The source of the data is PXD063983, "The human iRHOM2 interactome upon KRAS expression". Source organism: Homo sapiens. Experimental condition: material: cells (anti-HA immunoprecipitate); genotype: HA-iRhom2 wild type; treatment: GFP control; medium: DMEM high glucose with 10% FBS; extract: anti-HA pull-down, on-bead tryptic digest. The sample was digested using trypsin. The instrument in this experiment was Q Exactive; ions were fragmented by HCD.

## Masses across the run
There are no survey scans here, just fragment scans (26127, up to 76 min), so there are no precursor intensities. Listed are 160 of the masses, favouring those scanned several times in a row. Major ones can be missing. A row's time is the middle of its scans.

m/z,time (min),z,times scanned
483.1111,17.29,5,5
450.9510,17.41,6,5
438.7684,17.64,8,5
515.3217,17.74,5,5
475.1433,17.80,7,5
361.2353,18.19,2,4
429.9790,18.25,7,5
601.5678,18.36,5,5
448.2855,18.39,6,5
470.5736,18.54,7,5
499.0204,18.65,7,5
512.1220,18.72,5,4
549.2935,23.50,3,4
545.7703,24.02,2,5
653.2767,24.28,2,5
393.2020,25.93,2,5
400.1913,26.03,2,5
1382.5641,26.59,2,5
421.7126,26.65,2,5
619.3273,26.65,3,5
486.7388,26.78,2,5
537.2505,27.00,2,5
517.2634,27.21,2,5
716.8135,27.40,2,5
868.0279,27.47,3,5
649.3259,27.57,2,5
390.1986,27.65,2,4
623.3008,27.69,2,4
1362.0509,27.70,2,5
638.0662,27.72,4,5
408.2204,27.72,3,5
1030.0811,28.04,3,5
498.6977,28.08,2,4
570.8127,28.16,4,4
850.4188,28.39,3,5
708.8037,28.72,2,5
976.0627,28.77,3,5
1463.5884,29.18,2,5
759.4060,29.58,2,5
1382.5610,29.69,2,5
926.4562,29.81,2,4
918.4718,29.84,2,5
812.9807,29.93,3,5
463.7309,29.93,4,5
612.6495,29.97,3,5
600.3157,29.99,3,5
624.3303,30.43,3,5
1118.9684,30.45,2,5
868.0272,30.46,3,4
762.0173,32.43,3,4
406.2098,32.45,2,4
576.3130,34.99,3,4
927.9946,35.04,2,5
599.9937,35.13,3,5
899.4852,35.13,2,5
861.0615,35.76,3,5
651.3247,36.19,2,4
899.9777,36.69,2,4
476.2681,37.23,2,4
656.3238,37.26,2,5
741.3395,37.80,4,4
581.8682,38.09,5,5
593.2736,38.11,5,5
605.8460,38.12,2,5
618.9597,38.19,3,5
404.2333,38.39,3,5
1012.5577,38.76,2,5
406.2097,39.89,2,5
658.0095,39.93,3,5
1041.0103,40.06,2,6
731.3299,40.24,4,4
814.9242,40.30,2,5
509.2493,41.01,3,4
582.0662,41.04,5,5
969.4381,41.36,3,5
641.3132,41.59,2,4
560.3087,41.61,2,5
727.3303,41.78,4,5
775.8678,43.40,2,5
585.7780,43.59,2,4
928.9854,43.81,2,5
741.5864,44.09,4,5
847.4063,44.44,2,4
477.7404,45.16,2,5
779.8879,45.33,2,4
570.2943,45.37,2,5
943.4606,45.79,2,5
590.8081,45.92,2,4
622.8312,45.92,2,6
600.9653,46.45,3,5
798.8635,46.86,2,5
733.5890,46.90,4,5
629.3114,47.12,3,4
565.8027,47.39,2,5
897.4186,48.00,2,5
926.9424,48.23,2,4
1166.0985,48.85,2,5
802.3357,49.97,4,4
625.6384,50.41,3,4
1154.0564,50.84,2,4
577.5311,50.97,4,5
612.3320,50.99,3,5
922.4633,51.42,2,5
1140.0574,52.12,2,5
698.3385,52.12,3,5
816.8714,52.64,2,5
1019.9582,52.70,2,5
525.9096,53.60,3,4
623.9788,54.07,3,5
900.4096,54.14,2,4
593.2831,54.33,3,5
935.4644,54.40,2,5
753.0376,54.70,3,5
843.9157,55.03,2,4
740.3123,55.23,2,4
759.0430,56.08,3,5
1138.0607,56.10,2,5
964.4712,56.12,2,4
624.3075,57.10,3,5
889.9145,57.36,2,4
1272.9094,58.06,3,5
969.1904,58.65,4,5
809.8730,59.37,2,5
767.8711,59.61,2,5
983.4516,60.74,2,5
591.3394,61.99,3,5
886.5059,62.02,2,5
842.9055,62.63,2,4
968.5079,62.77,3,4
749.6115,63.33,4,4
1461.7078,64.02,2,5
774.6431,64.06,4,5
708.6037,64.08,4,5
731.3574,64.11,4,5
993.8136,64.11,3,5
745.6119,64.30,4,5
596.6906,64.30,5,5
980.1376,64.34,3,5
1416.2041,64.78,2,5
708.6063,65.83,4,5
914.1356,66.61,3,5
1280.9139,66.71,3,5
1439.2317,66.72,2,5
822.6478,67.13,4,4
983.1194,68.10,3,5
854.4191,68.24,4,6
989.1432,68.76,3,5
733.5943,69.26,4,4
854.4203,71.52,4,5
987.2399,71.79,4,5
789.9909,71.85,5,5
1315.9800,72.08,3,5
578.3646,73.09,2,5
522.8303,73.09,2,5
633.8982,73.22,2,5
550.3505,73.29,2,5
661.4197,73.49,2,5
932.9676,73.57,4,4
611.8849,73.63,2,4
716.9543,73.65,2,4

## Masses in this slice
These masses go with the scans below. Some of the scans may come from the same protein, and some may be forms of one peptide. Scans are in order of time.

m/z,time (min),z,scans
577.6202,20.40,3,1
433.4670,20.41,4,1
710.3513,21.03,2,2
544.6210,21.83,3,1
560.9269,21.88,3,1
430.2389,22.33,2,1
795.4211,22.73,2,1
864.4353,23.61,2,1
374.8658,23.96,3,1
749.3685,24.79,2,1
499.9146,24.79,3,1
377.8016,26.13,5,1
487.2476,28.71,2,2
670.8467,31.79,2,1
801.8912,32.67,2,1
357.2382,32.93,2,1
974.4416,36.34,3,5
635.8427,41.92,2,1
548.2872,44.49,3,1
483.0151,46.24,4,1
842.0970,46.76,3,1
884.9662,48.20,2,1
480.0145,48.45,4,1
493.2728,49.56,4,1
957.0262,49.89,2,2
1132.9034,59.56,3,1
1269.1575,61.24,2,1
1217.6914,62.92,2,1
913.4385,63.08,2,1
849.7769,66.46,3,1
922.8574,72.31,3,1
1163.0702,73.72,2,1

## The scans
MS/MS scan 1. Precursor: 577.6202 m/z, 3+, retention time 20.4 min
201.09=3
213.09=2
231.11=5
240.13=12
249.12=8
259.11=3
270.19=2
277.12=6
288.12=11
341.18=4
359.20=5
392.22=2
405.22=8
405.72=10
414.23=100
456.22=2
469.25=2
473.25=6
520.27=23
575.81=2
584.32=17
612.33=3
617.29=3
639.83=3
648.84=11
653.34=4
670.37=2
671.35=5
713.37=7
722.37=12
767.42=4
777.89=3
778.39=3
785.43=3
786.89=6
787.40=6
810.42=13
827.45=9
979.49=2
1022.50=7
Suggested sequence: SAEFEKPDPTRNPSR
Estimated probability: 99%
Protein: Zinc finger CCHC domain-containing protein 17 (ZCCHC17, Q9NP64)
Assigned peaks: 201.09: int. AE; 213.09: int. PD; 249.12: int. EF-CO; 259.11: int. EF-H2O; 277.12: int. EF; 288.12: b3; 341.18: int. KPD; 359.20: y3; 405.22: y7-H2O++; 405.72: y7-NH3++; 414.23: y7++; 456.22: y4-NH3; 469.25: int. PTRN; 473.25: y4; 520.27: y9++; 575.81: y10-NH3++; 584.32: y10++; 612.33: y5-NH3; 639.83: y11-H2O++; 648.84: y11++; 653.34: int. PTRNPS; 713.37: y6-NH3; 722.37: y12++; 777.89: y13-H2O++; 778.39: y13-H2O++ isotope; 786.89: y13++; 787.40: y13++ isotope; 810.42: y7-NH3; 827.45: y7; 1022.50: y9-NH3

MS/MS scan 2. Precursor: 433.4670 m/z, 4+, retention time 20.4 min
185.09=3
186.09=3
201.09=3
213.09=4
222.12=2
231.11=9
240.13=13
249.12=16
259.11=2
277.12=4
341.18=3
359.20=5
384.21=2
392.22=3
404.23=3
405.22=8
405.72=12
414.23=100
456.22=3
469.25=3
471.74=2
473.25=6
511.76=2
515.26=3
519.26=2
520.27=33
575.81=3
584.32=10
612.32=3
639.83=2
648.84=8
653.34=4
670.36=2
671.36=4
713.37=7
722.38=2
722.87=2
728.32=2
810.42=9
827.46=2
The same neutral mass as scan 1, in a different charge state and at about the same time. Shared peaks include scan 1's y3, y4, y7, y7++, y9++, y10++, y11++ and y12++.
Suggested sequence: SAEFEKPDPTRNPSR
Estimated probability: 99%
Protein: Zinc finger CCHC domain-containing protein 17 (ZCCHC17, Q9NP64)
Assigned peaks: 185.09: int. PS; 201.09: int. AE; 213.09: int. PD; 249.12: int. EF-CO; 259.11: int. EF-H2O; 277.12: int. EF; 341.18: int. KPD; 359.20: y3; 405.22: y7-H2O++; 405.72: y7-NH3++; 414.23: y7++; 456.22: y4-NH3; 469.25: int. PTRN; 471.74: y8++; 473.25: y4; 511.76: y9-NH3++; 520.27: y9++; 575.81: y10-NH3++; 584.32: y10++; 612.32: y5-NH3; 639.83: y11-H2O++; 648.84: y11++; 653.34: int. PTRNPS; 713.37: y6-NH3; 722.38: y12++; 722.87: y12++ isotope; 810.42: y7-NH3; 827.46: y7

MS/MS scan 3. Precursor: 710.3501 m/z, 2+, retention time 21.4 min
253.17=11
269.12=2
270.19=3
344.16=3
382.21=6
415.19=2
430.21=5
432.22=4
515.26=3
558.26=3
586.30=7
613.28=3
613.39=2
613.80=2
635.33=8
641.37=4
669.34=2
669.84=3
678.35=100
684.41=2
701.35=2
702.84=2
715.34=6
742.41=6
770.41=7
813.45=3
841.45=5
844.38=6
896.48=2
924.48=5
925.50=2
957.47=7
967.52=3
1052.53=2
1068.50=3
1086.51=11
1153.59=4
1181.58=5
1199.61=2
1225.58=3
Suggested sequence: IRELEEAM[+15.9949]AGER
Estimated probability: 90%
Protein: Lamin-B2 (LMNB2, Q03252)
Assigned peaks: 253.17: b2-NH3; 270.19: b2; 344.16: y3-NH3; 382.21: b3-NH3; 415.19: y4-NH3; 432.22: y4; 515.26: y5-CH4SO; 586.30: y6-CH4SO; 641.37: b5; 678.35: p-CH4SO++; 701.35: p-H2O++; 715.34: y7-CH4SO; 742.41: a6; 770.41: b6; 813.45: a7; 841.45: b7; 844.38: y8-CH4SO; 924.48: b8-CH4SO; 957.47: y9-CH4SO; 1052.53: b10-CH4SO; 1086.51: y10-CH4SO; 1181.58: b11-CH4SO

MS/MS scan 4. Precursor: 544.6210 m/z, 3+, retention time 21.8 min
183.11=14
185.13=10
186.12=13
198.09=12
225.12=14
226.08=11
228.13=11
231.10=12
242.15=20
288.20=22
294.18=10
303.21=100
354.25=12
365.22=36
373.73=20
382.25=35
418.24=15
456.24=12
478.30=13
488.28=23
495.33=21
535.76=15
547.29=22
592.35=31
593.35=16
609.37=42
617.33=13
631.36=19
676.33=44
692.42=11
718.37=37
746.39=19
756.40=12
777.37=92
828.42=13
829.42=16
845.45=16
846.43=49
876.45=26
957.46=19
Suggested sequence: [+26.0157]-KGVAINM[+15.9949]VTEEDKR
Estimated probability: 90%
Protein: Eukaryotic initiation factor 4A-I (EIF4A1, P60842)
Assigned peaks: 183.11: b4-NH3++; 185.13: int. AI; 228.13: int. IN; 231.10: int. TE; 294.18: b3-NH3; 303.21: y2; 354.25: a4; 365.22: b4-NH3; 382.25: b4; 418.24: y3; 478.30: b5-NH3; 495.33: b5; 547.29: y4; 592.35: b6-NH3; 609.37: b6; 676.33: y5; 756.40: b7; 777.37: y6; 876.45: y7

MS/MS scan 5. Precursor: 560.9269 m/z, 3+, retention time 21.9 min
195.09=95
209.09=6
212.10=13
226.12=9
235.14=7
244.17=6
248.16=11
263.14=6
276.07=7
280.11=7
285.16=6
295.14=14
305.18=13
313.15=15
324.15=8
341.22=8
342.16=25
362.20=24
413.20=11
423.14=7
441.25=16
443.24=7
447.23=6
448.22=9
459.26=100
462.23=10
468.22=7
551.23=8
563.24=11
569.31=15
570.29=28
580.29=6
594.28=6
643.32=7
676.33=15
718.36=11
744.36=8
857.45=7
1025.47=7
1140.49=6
Suggested sequence: GHFAKDC[+57.0215]FMQPGGTK
Estimated probability: 99%
Protein: Zinc finger CCHC domain-containing protein 17 (ZCCHC17, Q9NP64)
Assigned peaks: 195.09: b2; 212.10: int. PGG; 226.12: int. QP; 248.16: y2; 276.07: int. DC[+57.0215]; 285.16: y6-H2O++; 305.18: y3; 313.15: int. PGGT; 324.15: b3-H2O; 342.16: b3; 362.20: y4; 413.20: b4; 423.14: int. DC[+57.0215]F; 441.25: y5-H2O; 459.26: y5; 462.23: int. FAKD; 551.23: int. KDC[+57.0215]F; 569.31: y6-H2O; 570.29: y6-NH3; 718.36: y7; 1140.49: y10

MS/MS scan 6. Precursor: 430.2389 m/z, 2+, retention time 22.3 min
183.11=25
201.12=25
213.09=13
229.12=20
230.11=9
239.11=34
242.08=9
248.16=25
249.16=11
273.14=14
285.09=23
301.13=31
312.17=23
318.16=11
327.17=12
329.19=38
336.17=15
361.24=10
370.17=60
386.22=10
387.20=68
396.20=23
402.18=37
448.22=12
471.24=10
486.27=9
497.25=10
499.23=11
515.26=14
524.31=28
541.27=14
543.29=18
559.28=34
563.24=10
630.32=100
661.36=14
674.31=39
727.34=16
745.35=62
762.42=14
Suggested sequence: PTHYLTK
Estimated probability: 85%
Protein: Dolichyl-diphosphooligosaccharide--protein glycosyltransferase subunit 2 (RPN2, P04844)
Assigned peaks: 248.16: y2; 318.16: b3-H2O; 336.17: b3; 361.24: y3; 471.24: a4; 499.23: b4; 524.31: y4; 661.36: y5; 762.42: y6

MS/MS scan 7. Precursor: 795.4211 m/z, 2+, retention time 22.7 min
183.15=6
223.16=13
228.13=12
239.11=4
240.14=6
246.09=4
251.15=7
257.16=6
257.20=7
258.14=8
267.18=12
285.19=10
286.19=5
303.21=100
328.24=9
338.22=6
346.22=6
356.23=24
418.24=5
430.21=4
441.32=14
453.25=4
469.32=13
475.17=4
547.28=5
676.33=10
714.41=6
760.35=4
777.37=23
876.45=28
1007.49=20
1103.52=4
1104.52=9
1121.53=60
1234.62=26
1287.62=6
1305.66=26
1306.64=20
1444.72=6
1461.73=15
Relative to scan 4, this peptide measures about 42.01 Da lighter. Recurring here: scan 4's y2, y3, y4, y5, y6 and y7. Shifted by that mass: scan 4's b7 to 714.41.
Suggested sequence: KGVAINMVTEEDKR
Estimated probability: 99%
Protein: Eukaryotic initiation factor 4A-I (EIF4A1, P60842)
Assigned peaks: 228.13: int. IN; 246.09: int. NM; 257.20: a3; 267.18: b3-H2O; 285.19: b3; 286.19: y2-NH3; 303.21: y2; 328.24: a4; 338.22: b4-H2O; 356.23: b4; 418.24: y3; 430.21: y7-NH3++; 441.32: a5; 469.32: b5; 475.17: int. TEED; 547.28: y4; 676.33: y5; 714.41: b7; 760.35: y6-NH3; 777.37: y6; 876.45: y7; 1007.49: y8; 1103.52: y9-H2O; 1104.52: y9-NH3; 1121.53: y9; 1234.62: y10; 1287.62: b12; 1305.66: y11; 1444.72: y13-NH3; 1461.73: y13

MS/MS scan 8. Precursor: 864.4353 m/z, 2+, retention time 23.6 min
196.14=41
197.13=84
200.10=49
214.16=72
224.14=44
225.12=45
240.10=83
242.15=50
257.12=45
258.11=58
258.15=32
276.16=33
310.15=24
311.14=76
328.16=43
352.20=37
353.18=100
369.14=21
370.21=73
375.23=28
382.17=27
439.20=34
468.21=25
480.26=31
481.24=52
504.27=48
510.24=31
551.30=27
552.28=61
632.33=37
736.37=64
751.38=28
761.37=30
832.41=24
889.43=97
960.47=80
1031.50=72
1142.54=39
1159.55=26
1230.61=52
Suggested sequence: QLQQAQAAGAEQEVEK
Estimated probability: 99%
Protein: Flap endonuclease 1 (FEN1, P39748)
Assigned peaks: 200.10: int. QA; 214.16: a2; 224.14: b2-H2O; 225.12: b2-NH3; 240.10: int. EQ-H2O; 242.15: b2; 257.12: int. QQ; 258.11: int. EQ; 258.15: y2-H2O; 276.16: y2; 328.16: int. QQA; 352.20: b3-H2O; 353.18: b3-NH3; 370.21: b3; 375.23: y3; 480.26: b4-H2O; 481.24: b4-NH3; 504.27: y4; 551.30: b5-H2O; 552.28: b5-NH3; 632.33: y5; 751.38: b7-NH3; 761.37: y6; 832.41: y7; 889.43: y8; 960.47: y9; 1031.50: y10; 1142.54: y11-NH3; 1230.61: y12

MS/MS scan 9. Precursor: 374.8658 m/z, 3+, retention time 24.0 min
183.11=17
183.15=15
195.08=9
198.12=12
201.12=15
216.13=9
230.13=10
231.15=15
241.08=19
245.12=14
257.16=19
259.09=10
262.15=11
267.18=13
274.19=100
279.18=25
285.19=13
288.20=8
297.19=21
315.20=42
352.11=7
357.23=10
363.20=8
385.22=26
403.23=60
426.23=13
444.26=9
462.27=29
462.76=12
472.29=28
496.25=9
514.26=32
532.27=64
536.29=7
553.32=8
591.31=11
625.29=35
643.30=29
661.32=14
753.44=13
Suggested sequence: KSVFEEEVR
Estimated probability: 99%
Protein: Lamin-B2 (LMNB2, Q03252)
Assigned peaks: 198.12: b2-H2O; 216.13: b2; 241.08: int. EE-H2O; 257.16: y2-NH3; 259.09: int. EE; 274.19: y2; 297.19: b3-H2O; 315.20: b3; 385.22: y3-H2O; 403.23: y3; 444.26: b4-H2O; 462.27: b4; 514.26: y4-H2O; 532.27: y4; 591.31: b5; 643.30: y5-H2O; 661.32: y5

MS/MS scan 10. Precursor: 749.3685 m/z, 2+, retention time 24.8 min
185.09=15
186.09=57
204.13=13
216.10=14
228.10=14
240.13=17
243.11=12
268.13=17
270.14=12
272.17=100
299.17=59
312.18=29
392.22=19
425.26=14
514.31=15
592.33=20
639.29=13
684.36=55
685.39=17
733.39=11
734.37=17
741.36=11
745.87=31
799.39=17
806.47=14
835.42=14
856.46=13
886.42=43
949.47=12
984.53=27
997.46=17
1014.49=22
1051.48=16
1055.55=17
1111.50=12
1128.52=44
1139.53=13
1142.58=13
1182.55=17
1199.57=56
Suggested sequence: NALANQSDC[+57.0215]VLHR
Estimated probability: 99%
Protein: Anaphase-promoting complex subunit 7 (ANAPC7, Q9UJX3)
Assigned peaks: 186.09: b2; 216.10: int. QS; 243.11: int. NQ; 299.17: b3; 312.18: y2; 425.26: y3; 684.36: y5; 799.39: y6; 886.42: y7; 997.46: y8-NH3; 1014.49: y8; 1111.50: y9-NH3; 1128.52: y9; 1182.55: y10-NH3; 1199.57: y10

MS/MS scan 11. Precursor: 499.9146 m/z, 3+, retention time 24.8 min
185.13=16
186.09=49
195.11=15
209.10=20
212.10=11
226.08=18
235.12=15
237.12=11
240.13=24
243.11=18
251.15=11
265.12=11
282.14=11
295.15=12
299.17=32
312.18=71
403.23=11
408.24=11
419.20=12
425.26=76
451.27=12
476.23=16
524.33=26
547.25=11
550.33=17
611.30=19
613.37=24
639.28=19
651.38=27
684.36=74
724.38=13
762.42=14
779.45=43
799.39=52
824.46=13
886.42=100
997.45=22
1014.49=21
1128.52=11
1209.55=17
Same neutral mass as scan 10, in a different charge state and at about the same time. Recurring here: that scan's b3, y2, y3, y5, y6, y7, y8 and y9.
Suggested sequence: NALANQSDC[+57.0215]VLHR
Estimated probability: 99%
Protein: Anaphase-promoting complex subunit 7 (ANAPC7, Q9UJX3)
Assigned peaks: 185.13: int. AL; 186.09: b2; 243.11: int. NQ; 251.15: int. LH; 282.14: b3-NH3; 295.15: y2-NH3; 299.17: b3; 312.18: y2; 408.24: y3-NH3; 425.26: y3; 524.33: y4; 684.36: y5; 799.39: y6; 886.42: y7; 997.45: y8-NH3; 1014.49: y8; 1128.52: y9

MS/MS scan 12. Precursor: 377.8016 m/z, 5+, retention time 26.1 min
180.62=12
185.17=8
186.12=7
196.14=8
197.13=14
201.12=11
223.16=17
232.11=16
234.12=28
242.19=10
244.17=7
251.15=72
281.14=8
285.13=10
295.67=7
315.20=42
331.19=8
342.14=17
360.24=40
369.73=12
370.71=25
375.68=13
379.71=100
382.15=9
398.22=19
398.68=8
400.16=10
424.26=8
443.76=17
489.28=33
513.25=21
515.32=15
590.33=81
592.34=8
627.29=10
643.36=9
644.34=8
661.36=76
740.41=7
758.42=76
Suggested sequence: LHFDNC[+57.0215]VLKPATEGKR
Estimated probability: 99%
Protein: ATPase family AAA domain-containing protein 3B (ATAD3B, Q5T9A4)
Assigned peaks: 180.62: y3++; 186.12: int. GK; 223.16: a2; 242.19: int. LK; 251.15: b2; 285.13: int. HF; 295.67: y5++; 331.19: y6++; 360.24: y3; 370.71: y7-H2O++; 379.71: y7++; 398.22: b3; 400.16: int. HFD; 443.76: y8++; 489.28: y4; 513.25: b4; 590.33: y5; 627.29: b5; 643.36: y6-H2O; 644.34: y6-NH3; 661.36: y6; 740.41: y7-H2O; 758.42: y7

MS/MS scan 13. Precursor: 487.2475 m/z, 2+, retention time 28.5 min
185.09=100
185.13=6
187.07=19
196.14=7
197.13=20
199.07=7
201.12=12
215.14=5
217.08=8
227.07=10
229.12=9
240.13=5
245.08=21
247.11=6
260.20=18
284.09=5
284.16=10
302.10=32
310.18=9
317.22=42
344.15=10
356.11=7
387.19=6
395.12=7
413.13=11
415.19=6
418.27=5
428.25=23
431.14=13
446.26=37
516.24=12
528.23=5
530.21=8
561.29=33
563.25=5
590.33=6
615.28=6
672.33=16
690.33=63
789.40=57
Suggested sequence: [+26.0157]-SAVEDEGLK
Estimated probability: 85%
Protein: Heat shock 70 kDa protein 1A (HSPA1A, P0DMV8)
Assigned peaks: 185.09: b2; 187.07: int. EG; 201.12: int. VE-CO; 217.08: int. ED-CO; 227.07: int. ED-H2O; 229.12: int. VE; 245.08: int. ED; 260.20: y2; 284.09: int. DEG-H2O; 284.16: b3; 302.10: int. DEG; 317.22: y3; 344.15: int. VED; 415.19: int. AVED; 428.25: y4-H2O; 431.14: int. EDEG; 446.26: y4; 528.23: b5; 561.29: y5; 672.33: y6-H2O; 690.33: y6; 789.40: y7

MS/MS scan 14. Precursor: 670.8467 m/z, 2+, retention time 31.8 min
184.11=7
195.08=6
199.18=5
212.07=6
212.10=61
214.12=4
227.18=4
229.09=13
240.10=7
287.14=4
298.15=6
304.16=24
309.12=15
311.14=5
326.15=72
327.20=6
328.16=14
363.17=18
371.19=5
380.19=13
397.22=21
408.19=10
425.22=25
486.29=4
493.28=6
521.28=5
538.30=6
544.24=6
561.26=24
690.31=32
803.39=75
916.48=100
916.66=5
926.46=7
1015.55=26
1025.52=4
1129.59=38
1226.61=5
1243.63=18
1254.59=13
Suggested sequence: PNNVIIEQEER
Estimated probability: 99%
Protein: Zinc finger CCHC domain-containing protein 17 (ZCCHC17, Q9NP64)
Assigned peaks: 184.11: a2; 195.08: b2-NH3; 199.18: int. II-CO; 212.10: b2; 214.12: int. NV; 227.18: int. II; 229.09: int. NN; 287.14: y2-NH3; 298.15: a3; 304.16: y2; 309.12: b3-NH3; 326.15: b3; 327.20: int. NVI; 328.16: int. NNV; 371.19: int. IEQ; 397.22: a4; 408.19: b4-NH3; 425.22: b4; 521.28: b5-NH3; 538.30: b5; 544.24: y4-NH3; 561.26: y4; 690.31: y5; 803.39: y6; 916.48: y7; 1015.55: y8; 1129.59: y9; 1226.61: y10-NH3; 1243.63: y10

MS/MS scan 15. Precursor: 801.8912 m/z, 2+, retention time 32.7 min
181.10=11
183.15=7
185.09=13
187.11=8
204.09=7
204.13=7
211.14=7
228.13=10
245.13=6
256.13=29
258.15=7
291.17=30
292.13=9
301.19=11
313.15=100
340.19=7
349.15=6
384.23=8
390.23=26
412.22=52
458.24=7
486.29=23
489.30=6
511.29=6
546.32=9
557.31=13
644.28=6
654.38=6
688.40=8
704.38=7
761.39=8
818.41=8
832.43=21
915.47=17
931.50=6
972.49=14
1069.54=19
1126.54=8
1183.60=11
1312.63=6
Suggested sequence: YQGAGGPGPGGFGAQGPK
Estimated probability: 99%
Protein: Heat shock 70 kDa protein 1A (HSPA1A, P0DMV8)
Assigned peaks: 292.13: b2; 301.19: y3; 349.15: b3; 412.22: y4-NH3; 458.24: y10++; 557.31: y6; 704.38: y7; 761.39: y8; 818.41: y9; 915.47: y10; 972.49: y11; 1069.54: y12; 1126.54: y13; 1183.60: y14

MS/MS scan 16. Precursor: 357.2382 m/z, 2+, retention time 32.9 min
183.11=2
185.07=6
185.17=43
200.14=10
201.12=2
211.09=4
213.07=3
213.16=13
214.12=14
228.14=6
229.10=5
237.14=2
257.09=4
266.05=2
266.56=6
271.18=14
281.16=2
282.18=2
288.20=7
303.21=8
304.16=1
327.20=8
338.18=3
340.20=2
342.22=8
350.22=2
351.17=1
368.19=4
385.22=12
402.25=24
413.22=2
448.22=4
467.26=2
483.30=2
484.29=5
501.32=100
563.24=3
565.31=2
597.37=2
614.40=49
Suggested sequence: VLVGGLR
Estimated probability: 70%
Assigned peaks: 185.17: a2; 213.16: b2; 214.12: int. VGG; 228.14: int. GGL; 271.18: y2-NH3; 288.20: y2; 327.20: int. LVGG; 385.22: y4-NH3; 402.25: y4; 484.29: y5-NH3; 501.32: y5; 597.37: y6-NH3; 614.40: y6

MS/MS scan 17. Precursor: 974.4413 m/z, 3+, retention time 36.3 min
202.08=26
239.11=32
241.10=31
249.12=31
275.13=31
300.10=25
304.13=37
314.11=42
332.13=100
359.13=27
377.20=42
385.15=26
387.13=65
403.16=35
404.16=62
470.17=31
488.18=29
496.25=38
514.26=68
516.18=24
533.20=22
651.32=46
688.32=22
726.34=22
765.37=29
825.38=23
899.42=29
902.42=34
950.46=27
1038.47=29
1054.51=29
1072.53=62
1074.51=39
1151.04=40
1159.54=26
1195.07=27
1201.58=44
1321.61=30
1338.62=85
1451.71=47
Suggested sequence: none found

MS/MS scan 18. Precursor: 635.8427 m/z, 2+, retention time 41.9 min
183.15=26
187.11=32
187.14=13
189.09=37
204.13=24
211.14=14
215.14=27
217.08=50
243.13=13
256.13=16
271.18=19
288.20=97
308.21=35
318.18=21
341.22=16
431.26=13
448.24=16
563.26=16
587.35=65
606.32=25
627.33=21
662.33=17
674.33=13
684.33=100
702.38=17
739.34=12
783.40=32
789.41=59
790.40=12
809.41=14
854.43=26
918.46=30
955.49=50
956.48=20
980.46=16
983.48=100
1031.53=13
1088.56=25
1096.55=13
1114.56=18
Suggested sequence: NVGLPSTNAELR
Estimated probability: 40%
Not ruled out: TDAWLPVAELR 20%
Assigned peaks for the first candidate: 271.18: y2-NH3; 288.20: y2; 627.33: p-NH3++; 783.40: b8; 790.40: y7; 854.43: b9; 983.48: b10; 1096.55: b11

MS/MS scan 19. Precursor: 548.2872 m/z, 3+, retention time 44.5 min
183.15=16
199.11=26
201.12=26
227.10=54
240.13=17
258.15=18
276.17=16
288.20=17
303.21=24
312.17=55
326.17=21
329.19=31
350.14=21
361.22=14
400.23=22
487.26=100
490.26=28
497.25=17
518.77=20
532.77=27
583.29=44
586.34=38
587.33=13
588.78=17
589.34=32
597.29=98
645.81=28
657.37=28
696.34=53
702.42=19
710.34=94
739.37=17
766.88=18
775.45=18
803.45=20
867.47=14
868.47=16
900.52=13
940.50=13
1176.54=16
Suggested sequence: unknown

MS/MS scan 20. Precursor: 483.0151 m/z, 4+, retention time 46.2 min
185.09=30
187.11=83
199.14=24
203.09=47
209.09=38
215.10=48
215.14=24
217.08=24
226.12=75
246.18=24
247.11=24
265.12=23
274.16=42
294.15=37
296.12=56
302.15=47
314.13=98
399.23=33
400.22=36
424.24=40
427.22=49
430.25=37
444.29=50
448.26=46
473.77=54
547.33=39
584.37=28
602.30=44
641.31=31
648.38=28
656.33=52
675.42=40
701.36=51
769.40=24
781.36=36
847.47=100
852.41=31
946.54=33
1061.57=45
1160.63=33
Suggested sequence: VDKPSEIVDVGDKVW[+15.9949]VK
Estimated probability: 90%
Protein: Zinc finger CCHC domain-containing protein 17 (ZCCHC17, Q9NP64)
Assigned peaks: 187.11: a2; 215.10: b2; 246.18: y2; 296.12: int. PSE-H2O; 314.13: int. PSE; 400.22: int. VGDK; 424.24: y7++; 427.22: int. PSEI; 430.25: y3-H2O; 448.26: y3; 473.77: y8++; 547.33: y4; 641.31: int. PSEIVD; 656.33: b6; 675.42: y5; 847.47: y7; 946.54: y8; 1061.57: y9; 1160.63: y10

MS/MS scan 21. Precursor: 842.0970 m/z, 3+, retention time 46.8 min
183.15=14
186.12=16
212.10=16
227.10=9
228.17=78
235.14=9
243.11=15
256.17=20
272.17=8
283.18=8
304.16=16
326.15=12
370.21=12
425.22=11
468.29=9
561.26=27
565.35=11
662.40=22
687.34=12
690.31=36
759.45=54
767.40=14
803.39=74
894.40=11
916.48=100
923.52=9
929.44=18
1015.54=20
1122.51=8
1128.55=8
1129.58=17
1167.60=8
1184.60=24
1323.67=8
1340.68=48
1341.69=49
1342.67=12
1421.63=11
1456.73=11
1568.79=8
Compared with scan 14, this peptide measures about 1183.59 Da heavier. The peaks in common include that scan's y2, y4, y5, y6, y7, y8 and y9.
Suggested sequence: [+57.0215]-VVNQGTGKDLDPNNVIIEQEER
Estimated probability: 70%
Protein: Zinc finger CCHC domain-containing protein 17 (ZCCHC17, Q9NP64), if the peptide is right
Assigned peaks: 186.12: int. GK; 212.10: int. PN; 228.17: a2; 243.11: int. NQ; 256.17: b2; 304.16: y2; 326.15: int. PNN; 370.21: b3; 425.22: int. PNNV; 561.26: y4; 690.31: y5; 803.39: y6; 916.48: y7; 1015.54: y8; 1129.58: y9; 1184.60: b11; 1323.67: y11-NH3; 1340.68: y11; 1341.69: y11 isotope; 1568.79: y13

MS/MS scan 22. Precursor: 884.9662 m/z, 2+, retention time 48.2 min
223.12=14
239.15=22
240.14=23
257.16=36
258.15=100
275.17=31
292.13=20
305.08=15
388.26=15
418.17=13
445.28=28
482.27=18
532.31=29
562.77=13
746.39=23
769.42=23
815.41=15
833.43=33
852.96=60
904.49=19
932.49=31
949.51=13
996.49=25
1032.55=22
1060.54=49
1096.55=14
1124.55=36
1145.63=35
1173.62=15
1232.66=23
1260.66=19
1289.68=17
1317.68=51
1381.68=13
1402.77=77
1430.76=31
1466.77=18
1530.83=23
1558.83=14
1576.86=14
Suggested sequence: M[+15.9949]RLESLSYQLSGLQK
Estimated probability: 99%
Protein: Lamin-B2 (LMNB2, Q03252)
Assigned peaks: 257.16: y2-H2O; 258.15: y2-NH3; 275.17: y2; 388.26: y3; 445.28: y4; 482.27: b4-CH4SO; 532.31: y5; 562.77: b9++; 746.39: b6; 769.42: b7-CH4SO; 815.41: b7-H2O; 833.43: b7; 852.96: p-CH4SO++; 932.49: b8-CH4SO; 996.49: b8; 1060.54: b9-CH4SO; 1096.55: a9; 1124.55: b9; 1173.62: b10-CH4SO; 1260.66: b11-CH4SO; 1317.68: b12-CH4SO; 1381.68: b12; 1430.76: b13-CH4SO; 1558.83: b14-CH4SO

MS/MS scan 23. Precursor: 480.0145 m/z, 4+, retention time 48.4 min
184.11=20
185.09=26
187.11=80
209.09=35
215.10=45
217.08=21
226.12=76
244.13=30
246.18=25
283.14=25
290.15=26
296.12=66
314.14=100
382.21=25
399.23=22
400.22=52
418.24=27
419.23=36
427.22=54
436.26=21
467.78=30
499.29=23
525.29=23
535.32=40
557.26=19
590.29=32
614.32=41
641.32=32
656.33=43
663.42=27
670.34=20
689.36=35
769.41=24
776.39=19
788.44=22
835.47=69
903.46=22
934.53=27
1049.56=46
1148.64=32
Against scan 20, this peptide measures about 12.00 Da lighter. Shared peaks include scan 20's b2, b6 and y2. Moved by the same mass, divided by the ion's charge: scan 20's y3 to 436.26, y4 to 535.32, y5 to 663.42, y7 to 835.47, y7++ to 418.24.
Suggested sequence: VDKPSEIVDVGDKVW[+3.9949]VK
Estimated probability: 90%
Protein: Zinc finger CCHC domain-containing protein 17 (ZCCHC17, Q9NP64)
Assigned peaks: 185.09: int. PS; 187.11: a2; 215.10: b2; 217.08: int. SE; 244.13: int. DK; 246.18: y2; 290.15: int. VW[+3.9949]; 296.12: int. PSE-H2O; 314.14: int. PSE; 400.22: int. VGDK; 418.24: y7++; 419.23: y3-NH3; 427.22: int. PSEI; 436.26: y3; 467.78: y8++; 525.29: y9++; 535.32: y4; 641.32: int. PSEIVD; 656.33: b6; 663.42: y5; 769.41: b7; 835.47: y7; 934.53: y8; 1049.56: y9; 1148.64: y10

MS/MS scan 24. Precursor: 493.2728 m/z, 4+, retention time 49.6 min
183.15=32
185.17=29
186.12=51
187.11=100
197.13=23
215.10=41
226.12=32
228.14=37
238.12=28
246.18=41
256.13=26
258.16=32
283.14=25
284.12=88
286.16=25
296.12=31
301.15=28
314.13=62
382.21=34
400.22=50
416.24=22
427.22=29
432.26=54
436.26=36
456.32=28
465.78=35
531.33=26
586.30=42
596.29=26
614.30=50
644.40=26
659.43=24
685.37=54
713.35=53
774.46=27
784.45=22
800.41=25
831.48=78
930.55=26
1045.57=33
Suggested sequence: VDK[+57.0215]PSEIVDVGDKVWVK
Estimated probability: 55%
Not ruled out: [+57.0215]-VDKPSEIVDVGDKVWVK 10%
Protein: Zinc finger CCHC domain-containing protein 17 (ZCCHC17, Q9NP64), if the peptide is right
Assigned peaks for the first candidate: 187.11: a2; 215.10: b2; 246.18: y2; 258.16: int. VW-CO; 286.16: int. VW; 296.12: int. PSE-H2O; 301.15: int. DK[+57.0215]; 314.13: int. PSE; 382.21: b3-H2O; 400.22: b3; 416.24: y7++; 427.22: int. PSEI; 432.26: y3; 465.78: y8++; 531.33: y4; 659.43: y5; 685.37: y12-NH3++; 713.35: b6; 774.46: y6; 831.48: y7; 930.55: y8; 1045.57: y9

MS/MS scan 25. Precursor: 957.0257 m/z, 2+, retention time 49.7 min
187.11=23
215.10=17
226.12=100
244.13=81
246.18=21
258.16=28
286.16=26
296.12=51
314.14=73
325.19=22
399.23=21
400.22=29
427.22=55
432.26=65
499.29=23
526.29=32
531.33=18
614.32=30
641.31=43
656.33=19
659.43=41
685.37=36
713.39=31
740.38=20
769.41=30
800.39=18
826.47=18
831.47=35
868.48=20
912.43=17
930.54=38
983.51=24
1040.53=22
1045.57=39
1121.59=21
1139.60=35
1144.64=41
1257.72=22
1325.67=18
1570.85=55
Against scan 23, this peptide measures about 3.99 Da lighter. The peaks in common include scan 23's b2, b6, b7 and y2. Moved by the same mass: scan 23's y3 to 432.26, y4 to 531.33, y5 to 659.43, y7 to 831.47, y8 to 930.54.
Suggested sequence: VDKPSEIVDVGDKVWVK
Estimated probability: 99%
Protein: Zinc finger CCHC domain-containing protein 17 (ZCCHC17, Q9NP64)
Assigned peaks: 187.11: a2; 215.10: b2; 244.13: int. DK; 246.18: y2; 258.16: int. VW-CO; 286.16: int. VW; 296.12: int. PSE-H2O; 314.14: int. PSE; 325.19: b3-H2O; 400.22: int. VGDK; 427.22: int. PSEI; 432.26: y3; 526.29: int. PSEIV; 531.33: y4; 641.31: int. PSEIVD; 656.33: b6; 659.43: y5; 685.37: y12-NH3++; 769.41: b7; 831.47: y7; 868.48: b8; 930.54: y8; 983.51: b9; 1045.57: y9; 1121.59: b11-H2O; 1139.60: b11; 1144.64: y10; 1257.72: y11; 1570.85: y14

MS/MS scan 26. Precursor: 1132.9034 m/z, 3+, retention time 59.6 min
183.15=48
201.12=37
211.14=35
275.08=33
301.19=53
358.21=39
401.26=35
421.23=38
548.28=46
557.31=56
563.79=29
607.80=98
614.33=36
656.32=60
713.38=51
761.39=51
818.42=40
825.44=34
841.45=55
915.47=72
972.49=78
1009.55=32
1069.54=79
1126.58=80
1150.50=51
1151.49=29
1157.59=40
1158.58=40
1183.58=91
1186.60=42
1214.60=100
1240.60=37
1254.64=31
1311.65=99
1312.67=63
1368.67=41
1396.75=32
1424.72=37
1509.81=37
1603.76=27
Suggested sequence: RK[+57.0215]ELEQVC[+57.0215]NPIISGLYQGAGGPGPGGFGAQGPK
Estimated probability: 20%
Not ruled out: [+57.0215]-RKELEQVC[+57.0215]NPIISGLYQGAGGPGPGGFGAQGPK 5%
Protein: Heat shock 70 kDa protein 1A (HSPA1A, P0DMV8), if the peptide is right
Assigned peaks for the first candidate: 183.15: int. PI-CO; 201.12: int. IS; 211.14: int. PI; 275.08: int. C[+57.0215]N; 301.19: y3; 421.23: b6++; 557.31: y6; 563.79: y13++; 607.80: b9++; 656.32: b10++; 761.39: y8; 818.42: y9; 841.45: b6; 915.47: y10; 972.49: y11; 1069.54: y12; 1126.58: y13; 1183.58: y14; 1186.60: a9; 1214.60: b9; 1254.64: y15; 1311.65: b10; 1424.72: b11

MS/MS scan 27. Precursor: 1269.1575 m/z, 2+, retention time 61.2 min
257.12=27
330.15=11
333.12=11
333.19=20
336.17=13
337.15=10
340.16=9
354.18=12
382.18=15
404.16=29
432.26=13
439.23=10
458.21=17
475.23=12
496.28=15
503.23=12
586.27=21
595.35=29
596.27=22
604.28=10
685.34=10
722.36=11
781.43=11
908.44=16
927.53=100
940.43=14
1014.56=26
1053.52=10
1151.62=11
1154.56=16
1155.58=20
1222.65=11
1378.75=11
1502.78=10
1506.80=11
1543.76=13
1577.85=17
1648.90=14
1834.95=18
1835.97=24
Suggested sequence: AGQM[+15.9949]VTVWAAGAGVAHSPPSTLVWK
Estimated probability: 99%
Protein: Lamin-B2 (LMNB2, Q03252)
Assigned peaks: 257.12: b3; 333.12: int. GQM[+15.9949]; 333.19: y2; 340.16: b4-CH4SO; 404.16: b4; 432.26: y3; 439.23: b5-CH4SO; 475.23: a5; 496.28: int. PPSTL; 503.23: b5; 586.27: b6-H2O; 595.35: int. PPSTLV; 604.28: b6; 685.34: b7-H2O; 927.53: y8; 1014.56: y9; 1053.52: b22++; 1151.62: y10; 1222.65: y11; 1378.75: y13; 1506.80: y15; 1577.85: y16; 1648.90: y17; 1834.95: y18

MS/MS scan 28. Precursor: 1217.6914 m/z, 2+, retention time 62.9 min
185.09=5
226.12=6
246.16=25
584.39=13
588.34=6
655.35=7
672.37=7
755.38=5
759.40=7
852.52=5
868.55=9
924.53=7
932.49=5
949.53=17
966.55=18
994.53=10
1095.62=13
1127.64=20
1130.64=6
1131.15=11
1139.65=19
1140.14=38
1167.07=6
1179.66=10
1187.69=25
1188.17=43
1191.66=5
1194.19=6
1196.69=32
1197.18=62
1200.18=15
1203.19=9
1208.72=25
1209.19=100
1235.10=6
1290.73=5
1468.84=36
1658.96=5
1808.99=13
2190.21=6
Suggested sequence: RLLSRPQDVLEGVVLSPSLEAR
Estimated probability: 90%
Protein: ATPase family AAA domain-containing protein 3B (ATAD3B, Q5T9A4) (or a close relative)
Assigned peaks: 185.09: int. SP; 226.12: int. PQ; 246.16: y2; 655.35: y6-NH3; 672.37: y6; 759.40: y7; 949.53: b8-NH3; 966.55: b8; 1127.64: y11; 1130.64: b21++; 1131.15: y21-NH3++; 1139.65: y21++; 1140.14: y21++ isotope; 1209.19: p-NH3++; 1290.73: b11-NH3; 1468.84: y14; 1658.96: b15-NH3; 1808.99: y17

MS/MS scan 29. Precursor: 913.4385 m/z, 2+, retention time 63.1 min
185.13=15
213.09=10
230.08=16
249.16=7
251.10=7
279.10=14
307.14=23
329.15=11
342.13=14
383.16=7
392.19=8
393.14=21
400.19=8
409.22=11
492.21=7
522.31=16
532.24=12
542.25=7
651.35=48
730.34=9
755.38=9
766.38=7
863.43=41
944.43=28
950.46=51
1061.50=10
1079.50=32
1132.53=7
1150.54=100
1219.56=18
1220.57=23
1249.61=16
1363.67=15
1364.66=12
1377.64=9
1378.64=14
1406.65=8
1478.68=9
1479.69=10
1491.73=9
Suggested sequence: ALYDNVAESPDELSFR
Estimated probability: 99%
Protein: Breast cancer anti-estrogen resistance protein 1 (BCAR1, P56945)
Assigned peaks: 185.13: b2; 213.09: int. PD; 230.08: int. DN; 251.10: int. YD-CO; 279.10: int. YD; 329.15: int. DNV; 342.13: int. PDE; 392.19: int. LYD; 393.14: int. YDN; 400.19: int. DNVA; 409.22: y3; 492.21: int. YDNV; 522.31: y4; 542.25: int. PDELS; 651.35: y5; 730.34: b7-NH3; 766.38: y6; 863.43: y7; 950.46: y8; 1061.50: y9-H2O; 1079.50: y9; 1132.53: y10-H2O; 1150.54: y10; 1249.61: y11; 1478.68: y13; 1479.69: y13 isotope

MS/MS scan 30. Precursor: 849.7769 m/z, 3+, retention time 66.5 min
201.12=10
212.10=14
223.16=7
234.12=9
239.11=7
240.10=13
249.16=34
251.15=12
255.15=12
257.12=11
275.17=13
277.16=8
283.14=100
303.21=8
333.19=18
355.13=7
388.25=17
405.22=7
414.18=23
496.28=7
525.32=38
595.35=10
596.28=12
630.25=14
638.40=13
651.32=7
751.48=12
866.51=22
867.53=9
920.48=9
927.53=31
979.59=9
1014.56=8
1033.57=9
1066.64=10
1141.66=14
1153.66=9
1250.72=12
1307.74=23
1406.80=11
Suggested sequence: [+26.0157]-AGQMVTVWAAGAGVAHSPPSTLVWK
Estimated probability: 35%
Protein: Lamin-B2 (LMNB2, Q03252), if the peptide is right
Assigned peaks: 255.15: a3; 257.12: int. AGAG; 283.14: b3; 333.19: y2; 414.18: b4; 496.28: int. PPSTL; 595.35: int. PPSTLV; 596.28: b6-H2O; 927.53: y8; 1014.56: y9

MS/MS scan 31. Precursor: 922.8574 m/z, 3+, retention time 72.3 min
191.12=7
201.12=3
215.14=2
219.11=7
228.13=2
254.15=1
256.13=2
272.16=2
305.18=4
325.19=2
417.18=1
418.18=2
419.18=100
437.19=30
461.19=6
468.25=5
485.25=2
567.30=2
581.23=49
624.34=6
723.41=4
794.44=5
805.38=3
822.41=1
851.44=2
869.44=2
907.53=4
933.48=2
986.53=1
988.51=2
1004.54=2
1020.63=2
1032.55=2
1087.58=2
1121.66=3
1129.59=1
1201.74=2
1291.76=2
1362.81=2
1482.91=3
Suggested sequence: AFVTDRDKVTATVAGLTLLAVGVYSAK
Estimated probability: 99%
Protein: ATPase family AAA domain-containing protein 3B (ATAD3B, Q5T9A4) (or a close relative)
Assigned peaks: 191.12: a2; 201.12: y2-NH3; 219.11: b2; 228.13: int. VAG; 254.15: int. VTA-H2O; 272.16: int. VTA; 305.18: y3; 468.25: y4; 567.30: b10++; 624.34: y6; 723.41: y7; 794.44: y8; 805.38: b7; 907.53: y9; 933.48: b8; 1032.55: b9; 1121.66: y11; 1291.76: y13; 1362.81: y14

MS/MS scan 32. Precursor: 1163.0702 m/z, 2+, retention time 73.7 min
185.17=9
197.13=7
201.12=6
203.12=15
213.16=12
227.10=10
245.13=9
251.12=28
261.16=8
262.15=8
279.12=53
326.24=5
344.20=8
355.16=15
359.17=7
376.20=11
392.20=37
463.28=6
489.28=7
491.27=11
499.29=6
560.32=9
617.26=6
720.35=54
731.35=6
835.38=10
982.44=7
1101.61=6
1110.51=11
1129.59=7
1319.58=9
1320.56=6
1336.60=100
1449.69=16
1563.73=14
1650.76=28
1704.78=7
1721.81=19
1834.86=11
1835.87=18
Suggested sequence: FMLVLASNLPEQFDC[+57.0215]AINSR
Estimated probability: 99%
Protein: ATPase family AAA domain-containing protein 3B (ATAD3B, Q5T9A4)
Assigned peaks: 185.17: int. LV-CO; 213.16: int. LV; 227.10: int. PE; 245.13: int. ML; 251.12: a2; 262.15: y2; 279.12: b2; 326.24: int. LVL; 344.20: int. MLV; 355.16: int. PEQ; 359.17: y3-NH3; 376.20: y3; 392.20: b3; 489.28: y4; 491.27: b4; 560.32: y5; 617.26: int. PEQFD; 720.35: y6; 835.38: y7; 982.44: y8; 1110.51: y9; 1319.58: y11-NH3; 1336.60: y11; 1449.69: y12; 1563.73: y13; 1650.76: y14; 1704.78: y15-NH3; 1721.81: y15; 1834.86: y16; 1835.87: y16 isotope

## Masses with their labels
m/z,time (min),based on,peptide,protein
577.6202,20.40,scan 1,SAEFEKPDPTRNPSR,ZCCHC17
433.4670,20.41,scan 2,SAEFEKPDPTRNPSR,ZCCHC17
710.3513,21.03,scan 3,IRELEEAM[+15.9949]AGER,LMNB2
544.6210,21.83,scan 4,[+26.0157]-KGVAINM[+15.9949]VTEEDKR,EIF4A1
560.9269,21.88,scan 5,GHFAKDC[+57.0215]FMQPGGTK,ZCCHC17
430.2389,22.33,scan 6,PTHYLTK,RPN2
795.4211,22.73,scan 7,KGVAINMVTEEDKR,EIF4A1
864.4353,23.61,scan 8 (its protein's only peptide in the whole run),QLQQAQAAGAEQEVEK,FEN1 (rests on one peptide)
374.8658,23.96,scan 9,KSVFEEEVR,LMNB2
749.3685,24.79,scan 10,NALANQSDC[+57.0215]VLHR,ANAPC7
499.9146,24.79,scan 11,NALANQSDC[+57.0215]VLHR,ANAPC7
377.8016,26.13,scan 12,LHFDNC[+57.0215]VLKPATEGKR,ATAD3B
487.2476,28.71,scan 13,[+26.0157]-SAVEDEGLK,HSPA1A
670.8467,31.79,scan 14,PNNVIIEQEER,ZCCHC17
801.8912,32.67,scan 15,YQGAGGPGPGGFGAQGPK,HSPA1A
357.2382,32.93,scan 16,VLVGGLR (uncertain),-
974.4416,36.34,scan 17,unassigned,-
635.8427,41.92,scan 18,NVGLPSTNAELR (only a guess),-
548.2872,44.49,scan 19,unassigned,-
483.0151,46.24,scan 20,VDKPSEIVDVGDKVW[+15.9949]VK,ZCCHC17
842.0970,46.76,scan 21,[+57.0215]-VVNQGTGKDLDPNNVIIEQEER (uncertain),"ZCCHC17, if the peptide is right"
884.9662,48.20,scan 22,M[+15.9949]RLESLSYQLSGLQK,LMNB2
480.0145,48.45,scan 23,VDKPSEIVDVGDKVW[+3.9949]VK,ZCCHC17
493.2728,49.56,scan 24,VDK[+57.0215]PSEIVDVGDKVWVK (uncertain),"ZCCHC17, if the peptide is right"
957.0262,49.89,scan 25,VDKPSEIVDVGDKVWVK,ZCCHC17
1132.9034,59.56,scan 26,RK[+57.0215]ELEQVC[+57.0215]NPIISGLYQGAGGPGPGGFGAQGPK (only a guess),"HSPA1A, if the peptide is right"
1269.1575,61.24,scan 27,AGQM[+15.9949]VTVWAAGAGVAHSPPSTLVWK,LMNB2
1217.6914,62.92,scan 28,RLLSRPQDVLEGVVLSPSLEAR,ATAD3B (or a close relative)
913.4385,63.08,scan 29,ALYDNVAESPDELSFR,BCAR1
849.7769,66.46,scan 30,[+26.0157]-AGQMVTVWAAGAGVAHSPPSTLVWK (only a guess),"LMNB2, if the peptide is right"
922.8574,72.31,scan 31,AFVTDRDKVTATVAGLTLLAVGVYSAK,ATAD3B (or a close relative)
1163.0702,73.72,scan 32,FMLVLASNLPEQFDC[+57.0215]AINSR,ATAD3B

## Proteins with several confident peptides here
- Scans 1, 2, 5, 14, 20, 23 and 25: 4 peptides of Zinc finger CCHC domain-containing protein 17 (ZCCHC17, Q9NP64). These scans cover residues 54-70, 100-110, 140-154 and 170-184 of its 241 residues. Scans 21 and 24 may belong here too.
- Scans 3, 9, 22 and 27: 4 peptides of Lamin-B2 (LMNB2, Q03252). These scans cover residues 223-231, 312-326, 335-346 and 525-549 of its 620 residues. Scan 30 may belong here too.
- Scans 12, 28, 31 and 32: 4 peptides of ATPase family AAA domain-containing protein 3B (ATAD3B, Q5T9A4). These scans cover residues 239-265, 306-327, 447-466 and 487-502 of its 648 residues. 2 of the peptides could also come from a close relative.
- Scans 13 and 15: 2 peptides of Heat shock 70 kDa protein 1A (HSPA1A, P0DMV8). These scans cover residues 551-559 and 611-628 of its 641 residues. Scan 26 may belong here too.